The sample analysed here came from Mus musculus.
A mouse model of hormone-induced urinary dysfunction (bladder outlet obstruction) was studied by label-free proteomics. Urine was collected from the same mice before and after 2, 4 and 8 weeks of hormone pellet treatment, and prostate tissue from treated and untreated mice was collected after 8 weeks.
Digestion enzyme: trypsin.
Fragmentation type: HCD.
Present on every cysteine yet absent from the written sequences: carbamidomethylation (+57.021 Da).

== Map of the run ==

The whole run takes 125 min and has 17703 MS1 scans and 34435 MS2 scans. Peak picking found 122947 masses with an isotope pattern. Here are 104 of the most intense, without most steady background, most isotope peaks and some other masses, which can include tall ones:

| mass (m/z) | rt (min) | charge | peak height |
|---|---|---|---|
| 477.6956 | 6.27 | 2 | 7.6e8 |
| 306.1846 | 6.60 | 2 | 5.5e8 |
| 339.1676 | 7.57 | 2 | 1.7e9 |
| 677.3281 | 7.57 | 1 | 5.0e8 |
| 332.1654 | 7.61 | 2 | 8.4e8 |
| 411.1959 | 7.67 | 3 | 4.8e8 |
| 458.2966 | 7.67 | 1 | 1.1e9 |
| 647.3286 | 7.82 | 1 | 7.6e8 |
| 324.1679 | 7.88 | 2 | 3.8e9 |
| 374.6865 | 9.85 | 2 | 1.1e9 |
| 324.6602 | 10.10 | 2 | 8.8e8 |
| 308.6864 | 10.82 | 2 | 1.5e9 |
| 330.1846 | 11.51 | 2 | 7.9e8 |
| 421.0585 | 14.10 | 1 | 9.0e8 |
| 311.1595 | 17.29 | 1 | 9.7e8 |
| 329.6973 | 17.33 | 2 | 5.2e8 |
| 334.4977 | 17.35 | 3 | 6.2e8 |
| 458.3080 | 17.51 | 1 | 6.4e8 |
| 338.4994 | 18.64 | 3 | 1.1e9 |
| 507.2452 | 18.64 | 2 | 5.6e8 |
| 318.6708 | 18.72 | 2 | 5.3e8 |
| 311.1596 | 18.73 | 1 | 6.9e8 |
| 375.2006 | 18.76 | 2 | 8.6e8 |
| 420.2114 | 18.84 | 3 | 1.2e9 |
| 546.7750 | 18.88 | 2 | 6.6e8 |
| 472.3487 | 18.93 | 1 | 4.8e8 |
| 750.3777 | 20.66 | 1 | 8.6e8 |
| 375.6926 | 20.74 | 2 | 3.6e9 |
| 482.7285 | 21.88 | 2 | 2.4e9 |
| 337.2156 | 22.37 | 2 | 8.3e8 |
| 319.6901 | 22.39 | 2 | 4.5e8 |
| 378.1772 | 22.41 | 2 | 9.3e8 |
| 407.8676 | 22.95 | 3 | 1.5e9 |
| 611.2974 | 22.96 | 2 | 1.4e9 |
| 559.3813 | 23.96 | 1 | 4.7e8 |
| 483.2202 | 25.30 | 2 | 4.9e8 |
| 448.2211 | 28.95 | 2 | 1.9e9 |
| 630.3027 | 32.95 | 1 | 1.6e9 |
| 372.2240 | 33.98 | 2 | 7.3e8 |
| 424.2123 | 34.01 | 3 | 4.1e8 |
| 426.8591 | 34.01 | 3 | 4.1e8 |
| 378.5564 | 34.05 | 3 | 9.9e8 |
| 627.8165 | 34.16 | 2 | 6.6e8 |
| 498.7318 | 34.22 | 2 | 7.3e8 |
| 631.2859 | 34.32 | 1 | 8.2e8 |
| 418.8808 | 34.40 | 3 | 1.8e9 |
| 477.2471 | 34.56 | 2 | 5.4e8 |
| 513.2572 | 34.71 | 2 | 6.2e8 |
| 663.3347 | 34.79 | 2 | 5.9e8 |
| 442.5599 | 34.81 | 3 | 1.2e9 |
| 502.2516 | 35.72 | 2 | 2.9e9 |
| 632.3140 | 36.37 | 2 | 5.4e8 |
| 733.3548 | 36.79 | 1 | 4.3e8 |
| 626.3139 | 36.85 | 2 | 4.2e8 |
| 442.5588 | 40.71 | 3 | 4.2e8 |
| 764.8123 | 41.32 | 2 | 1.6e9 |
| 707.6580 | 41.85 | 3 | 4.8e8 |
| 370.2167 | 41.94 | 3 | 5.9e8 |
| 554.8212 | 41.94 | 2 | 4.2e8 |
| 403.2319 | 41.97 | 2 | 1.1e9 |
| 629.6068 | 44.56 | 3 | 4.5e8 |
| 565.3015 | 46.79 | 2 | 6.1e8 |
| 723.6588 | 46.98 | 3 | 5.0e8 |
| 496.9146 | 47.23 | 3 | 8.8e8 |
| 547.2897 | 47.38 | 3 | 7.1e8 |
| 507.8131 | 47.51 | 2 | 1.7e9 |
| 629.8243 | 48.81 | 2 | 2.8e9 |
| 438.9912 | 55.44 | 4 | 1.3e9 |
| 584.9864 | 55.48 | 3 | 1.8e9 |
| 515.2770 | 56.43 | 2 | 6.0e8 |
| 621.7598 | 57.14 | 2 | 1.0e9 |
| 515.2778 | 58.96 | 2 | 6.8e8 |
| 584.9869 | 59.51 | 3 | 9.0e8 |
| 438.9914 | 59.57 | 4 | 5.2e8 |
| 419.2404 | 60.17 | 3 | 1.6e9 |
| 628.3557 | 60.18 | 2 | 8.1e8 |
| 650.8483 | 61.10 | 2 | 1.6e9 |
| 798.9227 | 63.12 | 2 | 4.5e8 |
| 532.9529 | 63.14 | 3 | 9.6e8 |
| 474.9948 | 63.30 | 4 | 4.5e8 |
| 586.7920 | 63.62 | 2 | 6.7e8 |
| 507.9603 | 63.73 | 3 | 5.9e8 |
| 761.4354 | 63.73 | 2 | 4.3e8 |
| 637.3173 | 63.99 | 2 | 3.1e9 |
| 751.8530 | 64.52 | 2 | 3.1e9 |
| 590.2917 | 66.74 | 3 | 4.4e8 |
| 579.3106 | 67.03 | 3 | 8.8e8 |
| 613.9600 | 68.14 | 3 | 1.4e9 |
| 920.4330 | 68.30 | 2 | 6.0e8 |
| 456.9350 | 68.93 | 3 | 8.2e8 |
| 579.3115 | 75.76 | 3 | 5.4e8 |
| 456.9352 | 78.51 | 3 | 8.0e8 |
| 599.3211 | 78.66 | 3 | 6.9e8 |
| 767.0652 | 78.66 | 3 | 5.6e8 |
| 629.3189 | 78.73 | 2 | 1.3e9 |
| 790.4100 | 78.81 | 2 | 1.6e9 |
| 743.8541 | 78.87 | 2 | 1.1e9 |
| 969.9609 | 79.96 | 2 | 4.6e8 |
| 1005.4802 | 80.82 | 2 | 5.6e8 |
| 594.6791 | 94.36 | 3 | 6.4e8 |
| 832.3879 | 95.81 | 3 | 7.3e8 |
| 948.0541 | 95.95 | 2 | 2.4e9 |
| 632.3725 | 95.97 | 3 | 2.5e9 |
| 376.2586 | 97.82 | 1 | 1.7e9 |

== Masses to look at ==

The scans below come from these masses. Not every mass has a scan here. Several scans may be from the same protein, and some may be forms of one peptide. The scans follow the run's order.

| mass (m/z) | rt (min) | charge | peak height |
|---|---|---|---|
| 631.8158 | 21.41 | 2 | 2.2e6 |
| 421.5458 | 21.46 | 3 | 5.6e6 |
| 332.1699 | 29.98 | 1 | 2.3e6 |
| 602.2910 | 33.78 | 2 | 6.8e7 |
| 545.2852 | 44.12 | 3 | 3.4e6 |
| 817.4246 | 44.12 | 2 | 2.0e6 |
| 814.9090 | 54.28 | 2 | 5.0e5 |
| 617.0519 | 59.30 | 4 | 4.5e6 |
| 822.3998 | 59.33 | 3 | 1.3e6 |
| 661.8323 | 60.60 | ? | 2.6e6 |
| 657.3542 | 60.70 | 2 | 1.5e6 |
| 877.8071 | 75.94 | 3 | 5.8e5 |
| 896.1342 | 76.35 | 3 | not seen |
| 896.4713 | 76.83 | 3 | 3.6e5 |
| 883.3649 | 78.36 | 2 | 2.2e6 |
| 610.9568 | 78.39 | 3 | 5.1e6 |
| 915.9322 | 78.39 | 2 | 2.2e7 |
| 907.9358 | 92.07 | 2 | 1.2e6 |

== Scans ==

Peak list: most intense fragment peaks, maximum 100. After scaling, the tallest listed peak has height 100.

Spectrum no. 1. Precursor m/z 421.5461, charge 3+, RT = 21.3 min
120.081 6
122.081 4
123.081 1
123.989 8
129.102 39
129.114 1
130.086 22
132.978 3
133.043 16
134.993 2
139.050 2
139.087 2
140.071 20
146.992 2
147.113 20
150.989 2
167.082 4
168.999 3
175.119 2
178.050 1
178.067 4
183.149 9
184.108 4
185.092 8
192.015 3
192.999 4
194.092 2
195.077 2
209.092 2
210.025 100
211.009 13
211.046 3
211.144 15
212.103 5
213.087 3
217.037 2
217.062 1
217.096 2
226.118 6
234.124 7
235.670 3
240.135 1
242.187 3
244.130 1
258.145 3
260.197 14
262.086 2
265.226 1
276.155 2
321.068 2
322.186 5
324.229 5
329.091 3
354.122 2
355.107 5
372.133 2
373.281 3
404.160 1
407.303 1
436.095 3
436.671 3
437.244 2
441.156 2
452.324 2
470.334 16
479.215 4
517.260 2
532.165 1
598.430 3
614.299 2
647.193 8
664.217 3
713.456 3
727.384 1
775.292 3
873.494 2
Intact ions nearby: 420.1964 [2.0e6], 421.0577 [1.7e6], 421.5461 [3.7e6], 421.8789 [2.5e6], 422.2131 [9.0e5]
Annotated peaks:
- 129.102: y1-H2O
- 130.086: y1-NH3
- 147.113: y1
- 470.334: y4
- 133.043: imm C(cam)
- 260.197: y2
- 647.193: b5-H2O
- 324.229: internal PLL
- 212.103: b2-H2O
- 373.281: y3
- 775.292: b6-H2O
- 436.095: internal CCD
- 598.430: y5
- 235.670: y4++
- 213.087: b2-NH3
- 436.671: b7-H2O++
- 713.456: y6
- 242.187: y2-H2O
- 372.133: b3-H2O
- 452.324: y4-H2O
- 437.244: y7++
- 517.260: y8++
- 873.494: y7
- 532.165: b4-H2O
- 404.160: internal CDK
Leading candidate: QTCCDKPLLK - 0.99

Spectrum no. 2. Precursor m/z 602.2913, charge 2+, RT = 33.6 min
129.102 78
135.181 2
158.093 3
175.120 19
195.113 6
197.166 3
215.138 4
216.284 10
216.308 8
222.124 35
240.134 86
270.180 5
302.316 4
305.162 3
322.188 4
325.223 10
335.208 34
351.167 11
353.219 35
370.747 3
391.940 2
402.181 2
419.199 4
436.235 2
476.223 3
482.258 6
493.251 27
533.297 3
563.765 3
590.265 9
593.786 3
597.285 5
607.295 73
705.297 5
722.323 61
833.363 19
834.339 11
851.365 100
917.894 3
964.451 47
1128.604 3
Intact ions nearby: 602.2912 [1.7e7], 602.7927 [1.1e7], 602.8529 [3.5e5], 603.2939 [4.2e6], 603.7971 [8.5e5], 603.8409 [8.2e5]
Annotated peaks: no assignments
Leading candidate: no confident match

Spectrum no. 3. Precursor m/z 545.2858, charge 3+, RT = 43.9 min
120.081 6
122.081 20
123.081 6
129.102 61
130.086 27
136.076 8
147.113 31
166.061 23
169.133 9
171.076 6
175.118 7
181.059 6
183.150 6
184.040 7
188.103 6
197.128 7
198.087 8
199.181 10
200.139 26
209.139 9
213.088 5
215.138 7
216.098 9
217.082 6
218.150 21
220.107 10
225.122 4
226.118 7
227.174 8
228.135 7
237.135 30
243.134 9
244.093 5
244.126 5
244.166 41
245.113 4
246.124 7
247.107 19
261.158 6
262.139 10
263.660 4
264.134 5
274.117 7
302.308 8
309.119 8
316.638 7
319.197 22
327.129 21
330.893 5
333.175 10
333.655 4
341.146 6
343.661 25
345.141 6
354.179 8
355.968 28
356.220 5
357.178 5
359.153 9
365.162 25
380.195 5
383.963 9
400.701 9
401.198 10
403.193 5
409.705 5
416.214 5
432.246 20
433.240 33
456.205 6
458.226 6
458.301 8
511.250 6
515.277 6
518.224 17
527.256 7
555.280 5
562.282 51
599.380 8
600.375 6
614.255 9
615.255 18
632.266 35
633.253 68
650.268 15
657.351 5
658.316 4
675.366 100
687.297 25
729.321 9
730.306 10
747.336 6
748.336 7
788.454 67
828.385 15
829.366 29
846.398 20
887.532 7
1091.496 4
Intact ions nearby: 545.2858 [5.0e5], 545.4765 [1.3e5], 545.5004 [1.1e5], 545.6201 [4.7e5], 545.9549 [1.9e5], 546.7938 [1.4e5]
Annotated peaks:
- 675.366: y6
- 633.253: b5-NH3
- 788.454: y7
- 129.102: y1-H2O
- 562.282: y5
- 632.266: b5-H2O
- 433.240: y4
- 147.113: y1
- 829.366: b7-NH3
- 130.086: y1-NH3
- 200.139: y2-H2O
- 365.162: b6-H2O++
- 319.197: y3
- 218.150: y2
- 327.129: internal ENT-H2O
- 846.398: b7
- 518.224: b4-NH3
- 828.385: b7-H2O
- 650.268: b5
- 199.181: internal IL-CO
- 730.306: b6-NH3
- 243.134: internal LE
- 216.098: internal NT
- 359.153: internal KDD
- 729.321: b6-H2O
- 169.133: internal PV-CO
- 198.087: internal NT-H2O
- 136.076: imm Y
- 227.174: internal IL
- 274.117: b2-H2O
- 197.128: internal PV
- 316.638: b5-H2O++
- 887.532: y8
- 215.138: internal LE-CO
- 747.336: b6
- 458.226: internal LENT
- 188.103: internal NT-CO
- 456.205: internal KDDP
- 345.141: internal ENT
- 244.093: internal EN
- 416.214: y4-NH3
- 657.351: y6-H2O
- 213.088: internal DP
- 264.134: a2
- 357.178: internal LEN
- 403.193: b3-NH3
- 356.220: internal ILE
- 225.122: internal LE-H2O
Leading candidate: QYKDDPVILENTAK - 0.99

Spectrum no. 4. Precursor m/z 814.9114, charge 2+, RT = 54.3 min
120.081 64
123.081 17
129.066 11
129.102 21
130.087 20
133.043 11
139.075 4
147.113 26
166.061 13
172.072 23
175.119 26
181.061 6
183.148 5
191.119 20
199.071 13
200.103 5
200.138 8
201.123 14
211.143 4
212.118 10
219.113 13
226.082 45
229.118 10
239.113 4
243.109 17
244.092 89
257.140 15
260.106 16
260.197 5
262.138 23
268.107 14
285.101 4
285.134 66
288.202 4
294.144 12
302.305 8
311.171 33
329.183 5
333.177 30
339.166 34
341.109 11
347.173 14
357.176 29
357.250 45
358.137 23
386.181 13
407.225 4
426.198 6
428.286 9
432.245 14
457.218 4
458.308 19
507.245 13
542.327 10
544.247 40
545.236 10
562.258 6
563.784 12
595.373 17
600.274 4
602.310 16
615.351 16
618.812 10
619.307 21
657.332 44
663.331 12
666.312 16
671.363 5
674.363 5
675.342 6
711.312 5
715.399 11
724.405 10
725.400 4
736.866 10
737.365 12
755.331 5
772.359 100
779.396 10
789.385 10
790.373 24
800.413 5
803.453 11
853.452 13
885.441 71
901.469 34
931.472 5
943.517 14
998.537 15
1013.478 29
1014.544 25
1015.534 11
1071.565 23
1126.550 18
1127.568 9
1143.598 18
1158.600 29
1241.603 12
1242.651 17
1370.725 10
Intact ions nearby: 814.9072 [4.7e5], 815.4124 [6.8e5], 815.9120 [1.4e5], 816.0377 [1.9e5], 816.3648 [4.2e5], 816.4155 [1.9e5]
Annotated peaks:
- 226.082: b3-NH3
- 357.250: y3
- 901.469: y8
- 1158.600: y11
- 147.113: y1
- 1014.544: y9
- 358.137: b4
- 1071.565: y10
- 172.072: b2
- 129.102: y1-H2O
- 130.087: y1-NH3
- 243.109: b3
- 341.109: b4-NH3
- 542.327: y5
- 428.286: y4
- 260.197: y2
- 800.413: y7
Leading candidate: NGADLSGITEENAPLK - 0.99

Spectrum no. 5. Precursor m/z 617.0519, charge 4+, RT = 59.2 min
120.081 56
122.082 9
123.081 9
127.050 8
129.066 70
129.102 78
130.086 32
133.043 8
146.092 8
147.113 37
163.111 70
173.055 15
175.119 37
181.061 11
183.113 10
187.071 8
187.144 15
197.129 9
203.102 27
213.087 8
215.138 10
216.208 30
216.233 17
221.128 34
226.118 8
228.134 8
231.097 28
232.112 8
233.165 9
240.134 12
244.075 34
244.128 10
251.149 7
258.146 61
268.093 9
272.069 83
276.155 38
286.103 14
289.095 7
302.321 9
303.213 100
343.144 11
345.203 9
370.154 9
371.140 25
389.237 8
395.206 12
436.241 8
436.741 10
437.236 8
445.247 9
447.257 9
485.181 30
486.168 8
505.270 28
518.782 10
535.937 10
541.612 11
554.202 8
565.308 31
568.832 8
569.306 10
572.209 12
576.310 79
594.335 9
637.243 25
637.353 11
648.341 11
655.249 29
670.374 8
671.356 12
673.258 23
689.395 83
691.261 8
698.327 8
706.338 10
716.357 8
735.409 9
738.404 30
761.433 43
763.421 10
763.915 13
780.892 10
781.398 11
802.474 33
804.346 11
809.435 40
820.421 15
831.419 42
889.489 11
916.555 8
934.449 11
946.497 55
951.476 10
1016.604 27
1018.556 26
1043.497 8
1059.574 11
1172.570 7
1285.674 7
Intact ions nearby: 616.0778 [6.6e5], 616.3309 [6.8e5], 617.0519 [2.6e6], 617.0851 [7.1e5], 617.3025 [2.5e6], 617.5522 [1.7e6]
Annotated peaks:
- 272.069: b2-NH3
- 129.102: y1-H2O
- 258.146: y2-H2O
- 120.081: imm F
- 946.497: y8
- 831.419: y14++
- 809.435: y7
- 276.155: y2
- 147.113: y1
- 130.086: y1-NH3
- 738.404: y6
- 485.181: b4-H2O
- 371.140: b3-NH3
- 673.258: b6-H2O
- 572.209: b5-H2O
- 781.398: y13++ iso1
- 637.353: y5
- 1059.574: y9
- 804.346: b7
- 780.892: y13++
- 370.154: b3-H2O
- 594.335: y10++
- 389.237: y3
- 486.168: b4-NH3
- 133.043: imm C(cam)
- 691.261: b6
- 1285.674: y11-NH3
- 289.095: b2
Leading candidate: QCVDSTLTEEDKIHATTFIEK - 0.99

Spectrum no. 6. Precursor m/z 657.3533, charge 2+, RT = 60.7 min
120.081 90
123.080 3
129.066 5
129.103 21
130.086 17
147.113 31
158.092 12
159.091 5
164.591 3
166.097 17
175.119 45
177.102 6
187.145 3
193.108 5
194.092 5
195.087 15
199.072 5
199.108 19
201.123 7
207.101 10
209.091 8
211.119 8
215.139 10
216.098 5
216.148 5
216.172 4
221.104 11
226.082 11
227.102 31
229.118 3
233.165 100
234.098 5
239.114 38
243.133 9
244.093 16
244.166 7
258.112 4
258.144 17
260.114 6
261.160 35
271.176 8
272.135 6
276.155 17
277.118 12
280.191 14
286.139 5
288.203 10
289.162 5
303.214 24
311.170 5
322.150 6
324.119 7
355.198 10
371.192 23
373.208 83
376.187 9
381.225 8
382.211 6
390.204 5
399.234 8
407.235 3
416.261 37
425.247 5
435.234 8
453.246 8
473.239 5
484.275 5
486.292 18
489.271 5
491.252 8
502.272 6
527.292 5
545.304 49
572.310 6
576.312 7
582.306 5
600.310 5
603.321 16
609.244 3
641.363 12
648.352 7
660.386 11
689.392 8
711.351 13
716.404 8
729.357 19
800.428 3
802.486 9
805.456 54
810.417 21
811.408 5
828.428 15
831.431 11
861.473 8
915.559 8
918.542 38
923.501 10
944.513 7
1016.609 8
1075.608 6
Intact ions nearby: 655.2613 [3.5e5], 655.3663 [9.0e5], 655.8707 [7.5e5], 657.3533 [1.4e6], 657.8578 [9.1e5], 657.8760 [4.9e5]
Annotated peaks:
- 120.081: imm F
- 373.208: y3
- 239.114: b2
- 147.113: y1
- 810.417: b7-H2O
- 129.103: y1-H2O
- 729.357: b6
- 486.292: y4
- 258.144: y2-H2O
- 130.086: y1-NH3
- 276.155: y2
- 828.428: b7
- 711.351: b6-H2O
- 221.104: b2-H2O
- 355.198: y3-H2O
- 923.501: b8-H2O
- 376.187: internal FEV
- 491.252: internal TIFE
- 453.246: b4
- 435.234: b4-H2O
- 861.473: y7
- 211.119: a2
- 648.352: p-H2O++
- 322.150: b3-H2O
- 1075.608: y9
- 489.271: internal IFEV
- 600.310: b5
- 390.204: internal IFE
- 582.306: b5-H2O
- 800.428: a7
Leading candidate: HTTIFEVLPEK - 0.90

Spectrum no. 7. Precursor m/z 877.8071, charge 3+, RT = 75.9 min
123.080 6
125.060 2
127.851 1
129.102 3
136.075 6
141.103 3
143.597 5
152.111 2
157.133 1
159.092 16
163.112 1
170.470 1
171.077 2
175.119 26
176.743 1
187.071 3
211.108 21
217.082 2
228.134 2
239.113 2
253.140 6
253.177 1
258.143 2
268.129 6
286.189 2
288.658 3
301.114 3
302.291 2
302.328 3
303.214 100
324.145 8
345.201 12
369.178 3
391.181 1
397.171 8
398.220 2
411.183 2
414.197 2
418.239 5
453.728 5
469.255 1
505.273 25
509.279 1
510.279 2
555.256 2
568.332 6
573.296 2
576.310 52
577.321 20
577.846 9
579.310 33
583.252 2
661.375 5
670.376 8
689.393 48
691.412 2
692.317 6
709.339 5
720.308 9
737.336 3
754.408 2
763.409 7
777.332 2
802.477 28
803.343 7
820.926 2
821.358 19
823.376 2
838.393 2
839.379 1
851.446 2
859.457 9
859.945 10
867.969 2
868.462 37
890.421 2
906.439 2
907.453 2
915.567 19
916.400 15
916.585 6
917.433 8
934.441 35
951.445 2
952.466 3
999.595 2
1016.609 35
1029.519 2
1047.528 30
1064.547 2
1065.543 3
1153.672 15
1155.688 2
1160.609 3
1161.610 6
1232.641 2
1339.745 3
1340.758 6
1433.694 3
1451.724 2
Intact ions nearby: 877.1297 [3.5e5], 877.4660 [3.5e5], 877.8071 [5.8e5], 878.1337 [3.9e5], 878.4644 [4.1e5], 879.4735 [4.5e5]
Annotated peaks:
- 303.214: y2
- 576.310: y5
- 689.393: y6
- 802.477: y7
- 175.119: y1
- 505.273: y4
- 915.567: y8
- 159.092: imm W
- 345.201: y6++
- 253.140: y4++
- 418.239: y3
- 143.597: y2-NH3++
- 288.658: y5++
- 301.114: internal NGE
- 187.071: internal GE
- 152.111: y2++
- 414.197: internal INGE
- 228.134: internal NL
- 286.189: y2-NH3
- 258.143: internal EK
Leading candidate: GQNLNVEKINGEWFSILLASDKR - 0.90

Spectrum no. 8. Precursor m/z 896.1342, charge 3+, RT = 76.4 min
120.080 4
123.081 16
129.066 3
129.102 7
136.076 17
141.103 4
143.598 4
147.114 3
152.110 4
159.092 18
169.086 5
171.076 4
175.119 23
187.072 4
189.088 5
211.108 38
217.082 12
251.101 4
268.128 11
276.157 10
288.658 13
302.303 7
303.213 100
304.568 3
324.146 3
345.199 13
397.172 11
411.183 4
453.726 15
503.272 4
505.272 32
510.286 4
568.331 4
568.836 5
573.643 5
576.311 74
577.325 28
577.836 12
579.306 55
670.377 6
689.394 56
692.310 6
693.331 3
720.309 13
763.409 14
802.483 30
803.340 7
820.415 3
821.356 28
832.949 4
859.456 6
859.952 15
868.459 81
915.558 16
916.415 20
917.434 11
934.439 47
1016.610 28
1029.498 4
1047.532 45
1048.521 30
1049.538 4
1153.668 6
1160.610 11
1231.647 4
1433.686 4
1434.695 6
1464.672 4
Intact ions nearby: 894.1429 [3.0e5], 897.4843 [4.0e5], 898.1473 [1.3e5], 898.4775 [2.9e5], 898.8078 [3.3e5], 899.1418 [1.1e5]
Annotated peaks:
- 689.394: y7
- 802.483: y8
- 1016.610: y10
- 577.325: y11++
- 915.558: y9
- 345.199: y7++
- 129.102: y1-H2O
- 1153.668: y11
- 568.836: y11-NH3++
- 568.331: y11-H2O++
- 147.114: y1
Leading candidate: DM(ox)KPVETHN(deam)LHTLHTILSTGSPLK - 0.40; alternatively DM(ox)KPVETHNLHTLHTILSTGSPLK picked at isotope +1 - 0.05
Either deamidation, or the instrument picked a heavier isotope.

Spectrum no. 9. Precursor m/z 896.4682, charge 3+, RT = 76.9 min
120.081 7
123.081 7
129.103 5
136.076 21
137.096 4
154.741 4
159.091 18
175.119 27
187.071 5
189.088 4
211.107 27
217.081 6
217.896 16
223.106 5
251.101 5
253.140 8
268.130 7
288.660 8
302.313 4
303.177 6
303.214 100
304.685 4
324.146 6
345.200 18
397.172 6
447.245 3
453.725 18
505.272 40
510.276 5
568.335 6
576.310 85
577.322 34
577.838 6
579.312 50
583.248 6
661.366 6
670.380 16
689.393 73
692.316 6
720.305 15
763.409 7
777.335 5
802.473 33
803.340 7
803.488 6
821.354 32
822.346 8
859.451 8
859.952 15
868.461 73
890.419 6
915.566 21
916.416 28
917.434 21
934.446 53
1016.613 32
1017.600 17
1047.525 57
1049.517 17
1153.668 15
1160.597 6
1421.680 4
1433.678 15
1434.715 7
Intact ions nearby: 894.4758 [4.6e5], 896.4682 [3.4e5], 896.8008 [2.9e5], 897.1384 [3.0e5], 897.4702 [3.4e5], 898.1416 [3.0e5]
Annotated peaks:
- 689.393: y7
- 802.473: y8
- 1016.613: y10
- 915.566: y9
- 345.200: y7++
- 1153.668: y11
- 568.335: y11-H2O++
- 129.103: y1-H2O
Leading candidate: DM(ox)KPVETHN(deam)LHTLHTILSTGSPLK picked at isotope +1 - 0.55

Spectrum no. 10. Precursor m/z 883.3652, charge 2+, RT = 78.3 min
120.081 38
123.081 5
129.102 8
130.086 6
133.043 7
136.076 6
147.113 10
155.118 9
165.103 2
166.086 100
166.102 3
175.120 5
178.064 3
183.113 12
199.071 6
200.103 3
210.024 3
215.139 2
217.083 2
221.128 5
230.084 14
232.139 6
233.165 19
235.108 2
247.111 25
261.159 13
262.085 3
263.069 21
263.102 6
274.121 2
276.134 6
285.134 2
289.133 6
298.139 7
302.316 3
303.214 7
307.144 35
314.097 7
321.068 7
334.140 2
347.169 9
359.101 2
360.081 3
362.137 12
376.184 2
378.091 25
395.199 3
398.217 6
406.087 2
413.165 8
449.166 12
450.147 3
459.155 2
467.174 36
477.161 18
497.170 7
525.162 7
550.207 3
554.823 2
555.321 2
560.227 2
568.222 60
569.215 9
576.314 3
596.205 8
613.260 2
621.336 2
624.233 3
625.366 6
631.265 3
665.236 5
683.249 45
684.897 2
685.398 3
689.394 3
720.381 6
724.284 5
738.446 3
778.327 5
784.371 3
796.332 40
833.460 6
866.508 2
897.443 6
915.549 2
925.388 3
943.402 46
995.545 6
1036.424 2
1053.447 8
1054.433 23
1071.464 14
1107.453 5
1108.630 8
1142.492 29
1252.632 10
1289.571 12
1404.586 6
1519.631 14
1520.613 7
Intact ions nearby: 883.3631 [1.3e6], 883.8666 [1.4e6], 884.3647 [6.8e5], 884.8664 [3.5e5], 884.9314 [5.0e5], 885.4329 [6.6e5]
Annotated peaks:
- 568.222: y4
- 943.402: y7
- 683.249: y5
- 796.332: y6
- 120.081: imm F
- 467.174: y3
- 307.144: y2
- 1142.492: y9
- 247.111: b2
- 1054.433: y8-NH3
- 263.069: internal M(ox)D
- 233.165: internal FL-CO
- 477.161: b4
- 1071.464: y8
- 1519.631: y12
- 261.159: internal FL
- 1289.571: y10
- 362.137: b3
- 183.113: b2-CH4SO
- 449.166: y3-H2O
- 147.113: y1
- 347.169: internal FAQ
- 1053.447: y8-H2O
- 129.102: y1-H2O
- 413.165: b4-CH4SO
- 525.162: internal M(ox)DDF
- 133.043: imm C(cam)
- 321.068: internal CC
- 298.139: b3-CH4SO
- 130.086: y1-NH3
- 289.133: y2-H2O
- 276.134: internal QF
- 199.071: internal DT-H2O
- 1404.586: y11
- 263.102: internal DF
- 665.236: y5-H2O
- 778.327: y6-H2O
- 925.388: y7-H2O
- 550.207: y4-H2O
- 450.147: y3-NH3
- 200.103: internal AQ
- 262.085: internal TC
- 624.233: b5
- 334.140: a3
- 217.083: internal DT
- 376.184: internal FLD
- 235.108: internal DF-CO
- 459.155: b4-H2O
Leading candidate: VM(ox)DDFAQFLDTCCK - 0.99

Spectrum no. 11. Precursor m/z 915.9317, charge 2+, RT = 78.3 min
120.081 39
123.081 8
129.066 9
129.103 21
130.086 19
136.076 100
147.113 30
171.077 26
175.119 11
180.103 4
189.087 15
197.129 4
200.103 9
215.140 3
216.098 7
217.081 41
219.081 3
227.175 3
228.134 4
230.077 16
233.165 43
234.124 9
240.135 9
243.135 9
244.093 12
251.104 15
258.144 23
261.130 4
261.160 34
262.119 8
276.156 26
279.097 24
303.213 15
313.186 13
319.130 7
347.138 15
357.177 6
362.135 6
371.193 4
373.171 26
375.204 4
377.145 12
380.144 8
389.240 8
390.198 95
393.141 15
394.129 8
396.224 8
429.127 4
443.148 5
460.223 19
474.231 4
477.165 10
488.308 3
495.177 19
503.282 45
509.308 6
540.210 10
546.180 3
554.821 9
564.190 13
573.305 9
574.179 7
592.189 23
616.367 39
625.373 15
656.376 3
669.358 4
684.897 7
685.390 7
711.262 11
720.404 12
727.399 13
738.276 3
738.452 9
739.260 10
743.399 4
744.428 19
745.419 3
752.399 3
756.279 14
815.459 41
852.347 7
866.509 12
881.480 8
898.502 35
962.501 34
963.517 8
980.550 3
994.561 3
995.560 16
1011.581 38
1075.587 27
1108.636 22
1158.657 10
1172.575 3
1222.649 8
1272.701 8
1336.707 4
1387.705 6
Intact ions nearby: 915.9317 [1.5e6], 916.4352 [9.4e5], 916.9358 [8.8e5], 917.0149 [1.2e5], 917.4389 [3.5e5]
Annotated peaks:
- 136.076: imm Y
- 390.198: y3
- 503.282: y4
- 233.165: internal FL-CO
- 217.081: b2
- 815.459: y7
- 616.367: y5
- 120.081: imm F
- 1011.581: y9-CH4SO
- 898.502: y8-CH4SO
- 962.501: y8
- 261.160: internal FL
- 147.113: y1
- 1075.587: y9
- 373.171: y3-NH3
- 276.156: y2
- 279.097: internal DY
- 258.144: y2-H2O
- 592.189: b5-NH3
- 129.103: y1-H2O
- 744.428: y6
- 495.177: b4
- 130.086: y1-NH3
- 460.223: internal LM(ox)AQ
- 230.077: internal DN
- 251.104: internal DY-CO
- 347.138: internal M(ox)AQ
- 393.141: internal YDN
- 189.087: a2
- 756.279: b6
- 313.186: internal AQL
- 727.399: y6-NH3
- 377.145: internal DNF
- 244.093: internal NE
- 1158.657: y10-CH4SO
- 739.260: b6-NH3
- 477.165: b4-H2O
- 540.210: internal YDNF
- 234.124: internal NF-CO
- 200.103: internal AQ
- 380.144: b3
- 1222.649: y10
- 1272.701: y11-CH4SO
- 262.119: internal NF
- 852.347: b7-NH3
- 216.098: internal NE-CO
- 357.177: internal INE
- 362.135: b3-H2O
- 228.134: internal IN
- 375.204: internal NFL
- 1336.707: y11
- 219.081: internal M(ox)A
- 738.276: b6-H2O
- 227.175: internal LI
Leading candidate: TDYDNFLM(ox)AQLINEK - 0.75

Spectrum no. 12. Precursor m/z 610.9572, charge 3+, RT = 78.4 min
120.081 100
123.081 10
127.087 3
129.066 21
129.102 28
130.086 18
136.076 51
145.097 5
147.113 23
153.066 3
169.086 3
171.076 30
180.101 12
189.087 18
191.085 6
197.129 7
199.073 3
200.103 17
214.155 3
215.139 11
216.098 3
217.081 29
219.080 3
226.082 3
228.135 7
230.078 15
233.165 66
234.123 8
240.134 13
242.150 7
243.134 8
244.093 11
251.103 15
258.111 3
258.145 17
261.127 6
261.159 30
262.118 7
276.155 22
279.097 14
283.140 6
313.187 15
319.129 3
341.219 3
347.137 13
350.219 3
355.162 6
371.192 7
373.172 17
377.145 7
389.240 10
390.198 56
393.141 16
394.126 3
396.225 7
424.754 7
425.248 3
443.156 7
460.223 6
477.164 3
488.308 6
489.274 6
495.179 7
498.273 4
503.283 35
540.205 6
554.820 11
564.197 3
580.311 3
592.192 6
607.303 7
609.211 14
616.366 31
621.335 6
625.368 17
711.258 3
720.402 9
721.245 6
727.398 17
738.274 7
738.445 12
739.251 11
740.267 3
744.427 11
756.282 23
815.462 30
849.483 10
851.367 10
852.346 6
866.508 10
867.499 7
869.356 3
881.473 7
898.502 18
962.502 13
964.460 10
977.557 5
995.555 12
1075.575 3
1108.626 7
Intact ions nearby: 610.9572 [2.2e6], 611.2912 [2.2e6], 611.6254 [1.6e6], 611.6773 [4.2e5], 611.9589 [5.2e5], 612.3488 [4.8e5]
Annotated peaks:
- 120.081: imm F
- 233.165: internal FL-CO
- 390.198: y3
- 136.076: imm Y
- 503.283: y4
- 616.366: y5
- 261.159: internal FL
- 815.462: y7
- 217.081: b2
- 129.102: y1-H2O
- 147.113: y1
- 756.282: b6
- 276.155: y2
- 189.087: a2
- 898.502: y8-CH4SO
- 130.086: y1-NH3
- 373.172: y3-NH3
- 200.103: internal AQ
- 727.398: y6-NH3
- 258.145: y2-H2O
- 393.141: internal YDN
- 313.187: internal AQL
- 251.103: internal DY-CO
- 230.078: internal DN
- 279.097: internal DY
- 609.211: b5
- 962.502: y8
- 347.137: internal M(ox)AQ
- 244.093: internal NE
- 739.251: b6-NH3
- 744.427: y6
- 851.367: b7-H2O
- 234.123: internal NF-CO
- 377.145: internal DNF
- 738.274: b6-H2O
- 262.118: internal NF
- 228.135: internal IN
- 242.150: internal QL
- 495.179: b4
- 852.346: b7-NH3
- 540.205: internal YDNF
- 191.085: internal M(ox)A-CO
- 460.223: internal LM(ox)AQ
- 261.127: internal LM(ox)
- 592.192: b5-NH3
- 219.080: internal M(ox)A
- 341.219: internal LIN
- 394.126: internal DYD
- 477.164: b4-H2O
- 199.073: b2-H2O
- 226.082: internal NE-H2O
- 869.356: b7
- 214.155: internal QL-CO
- 1075.575: y9
- 216.098: internal NE-CO
Leading candidate: TDYDNFLM(ox)AQLINEK - 0.75

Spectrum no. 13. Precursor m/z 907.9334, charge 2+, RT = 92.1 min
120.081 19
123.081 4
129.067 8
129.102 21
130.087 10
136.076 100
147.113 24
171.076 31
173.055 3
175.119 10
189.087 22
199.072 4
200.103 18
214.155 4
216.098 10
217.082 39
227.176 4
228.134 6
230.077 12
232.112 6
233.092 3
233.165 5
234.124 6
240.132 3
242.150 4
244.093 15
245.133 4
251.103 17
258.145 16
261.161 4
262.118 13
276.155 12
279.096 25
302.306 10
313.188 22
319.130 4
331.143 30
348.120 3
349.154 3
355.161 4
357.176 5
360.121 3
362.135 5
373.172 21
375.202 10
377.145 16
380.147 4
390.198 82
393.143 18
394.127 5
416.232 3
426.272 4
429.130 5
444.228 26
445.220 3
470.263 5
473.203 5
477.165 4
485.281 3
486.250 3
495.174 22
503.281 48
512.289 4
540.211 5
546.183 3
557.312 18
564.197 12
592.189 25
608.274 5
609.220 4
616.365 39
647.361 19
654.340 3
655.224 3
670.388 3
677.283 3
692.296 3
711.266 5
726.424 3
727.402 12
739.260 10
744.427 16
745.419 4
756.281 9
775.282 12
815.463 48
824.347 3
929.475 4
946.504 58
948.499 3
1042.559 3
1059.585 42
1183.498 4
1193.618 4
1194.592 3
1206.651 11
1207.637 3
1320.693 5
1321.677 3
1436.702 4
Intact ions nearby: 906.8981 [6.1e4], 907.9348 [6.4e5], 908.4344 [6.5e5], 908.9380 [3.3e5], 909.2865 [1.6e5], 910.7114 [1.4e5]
Annotated peaks:
- 136.076: imm Y
- 390.198: y3
- 946.504: y8
- 815.463: y7
- 503.281: y4
- 1059.585: y9
- 217.082: b2
- 616.365: y5
- 331.143: internal MAQ
- 444.228: internal LMAQ
- 279.096: internal DY
- 592.189: b5-NH3
- 147.113: y1
- 189.087: a2
- 313.188: internal AQL
- 495.174: b4
- 129.102: y1-H2O
- 373.172: y3-NH3
- 120.081: imm F
- 200.103: internal AQ
- 393.143: internal YDN
- 251.103: internal DY-CO
- 377.145: internal DNF
- 744.427: y6
- 258.145: y2-H2O
- 244.093: internal NE
- 262.118: internal NF
- 276.155: y2
- 230.077: internal DN
- 727.402: y6-NH3
- 1206.651: y10
- 216.098: internal NE-CO
- 375.202: internal NFL
- 739.260: b6-NH3
- 130.087: y1-NH3
- 756.281: b6
- 234.124: internal NF-CO
- 228.134: internal IN
- 233.165: internal FL-CO
- 470.263: internal LINE
- 394.127: internal DYD
- 540.211: internal YDNF
- 1320.693: y11
- 362.135: b3-H2O
- 357.176: internal INE
- 242.150: internal QL
- 426.272: internal AQLI
- 929.475: y8-NH3
- 245.133: internal LM
- 214.155: internal QL-CO
- 261.161: internal FL
- 380.147: b3
- 199.072: b2-H2O
- 477.165: b4-H2O
- 609.220: b5
- 227.176: internal LI
- 726.424: y6-H2O
- 486.250: y4-NH3
- 1042.559: y9-NH3
Leading candidate: TDYDNFLMAQLINEK - 0.75

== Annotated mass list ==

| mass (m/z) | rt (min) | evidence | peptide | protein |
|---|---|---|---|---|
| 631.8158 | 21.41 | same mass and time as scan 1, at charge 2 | QTCCDKPLLK | Alb |
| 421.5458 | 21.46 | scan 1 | QTCCDKPLLK | Alb |
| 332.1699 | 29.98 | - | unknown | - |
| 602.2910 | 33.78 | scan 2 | unknown | - |
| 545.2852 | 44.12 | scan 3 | QYKDDPVILENTAK | Scgb1b20 |
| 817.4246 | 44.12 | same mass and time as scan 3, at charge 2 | QYKDDPVILENTAK | Scgb1b20 |
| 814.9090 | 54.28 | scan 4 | NGADLSGITEENAPLK | Serpina1a (or a close relative) |
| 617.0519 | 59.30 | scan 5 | QCVDSTLTEEDKIHATTFIEK | Scgb1b20 |
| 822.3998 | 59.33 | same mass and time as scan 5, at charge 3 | QCVDSTLTEEDKIHATTFIEK | Scgb1b20 |
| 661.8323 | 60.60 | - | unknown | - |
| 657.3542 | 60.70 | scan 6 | HTTIFEVLPEK | Tf |
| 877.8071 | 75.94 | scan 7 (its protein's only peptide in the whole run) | GQNLNVEKINGEWFSILLASDKR | Mup4 (rests on one peptide) |
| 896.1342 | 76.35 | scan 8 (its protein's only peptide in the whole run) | DM(ox)KPVETHN(deam)LHTLHTILSTGSPLK (only a guess) | Aacs, if the peptide is right (rests on one peptide) |
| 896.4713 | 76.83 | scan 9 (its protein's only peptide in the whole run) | DM(ox)KPVETHN(deam)LHTLHTILSTGSPLK picked at isotope +1 (uncertain) | Aacs, if the peptide is right (rests on one peptide) |
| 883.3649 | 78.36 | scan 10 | VM(ox)DDFAQFLDTCCK | Alb |
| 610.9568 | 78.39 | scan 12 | TDYDNFLM(ox)AQLINEK (uncertain) | - |
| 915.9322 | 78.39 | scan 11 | TDYDNFLM(ox)AQLINEK (uncertain) | - |
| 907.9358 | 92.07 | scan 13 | TDYDNFLMAQLINEK (uncertain) | - |

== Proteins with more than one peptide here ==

- Scans 1 and 10: 2 peptides of Albumin (Alb, P07724). These scans cover residues 300-309 and 571-584 of its 608 residues.
- Scans 3 and 5: 2 peptides of ABPA20 (Scgb1b20, E9PWZ2). These scans cover residues 50-63 and 66-86 of its 93 residues.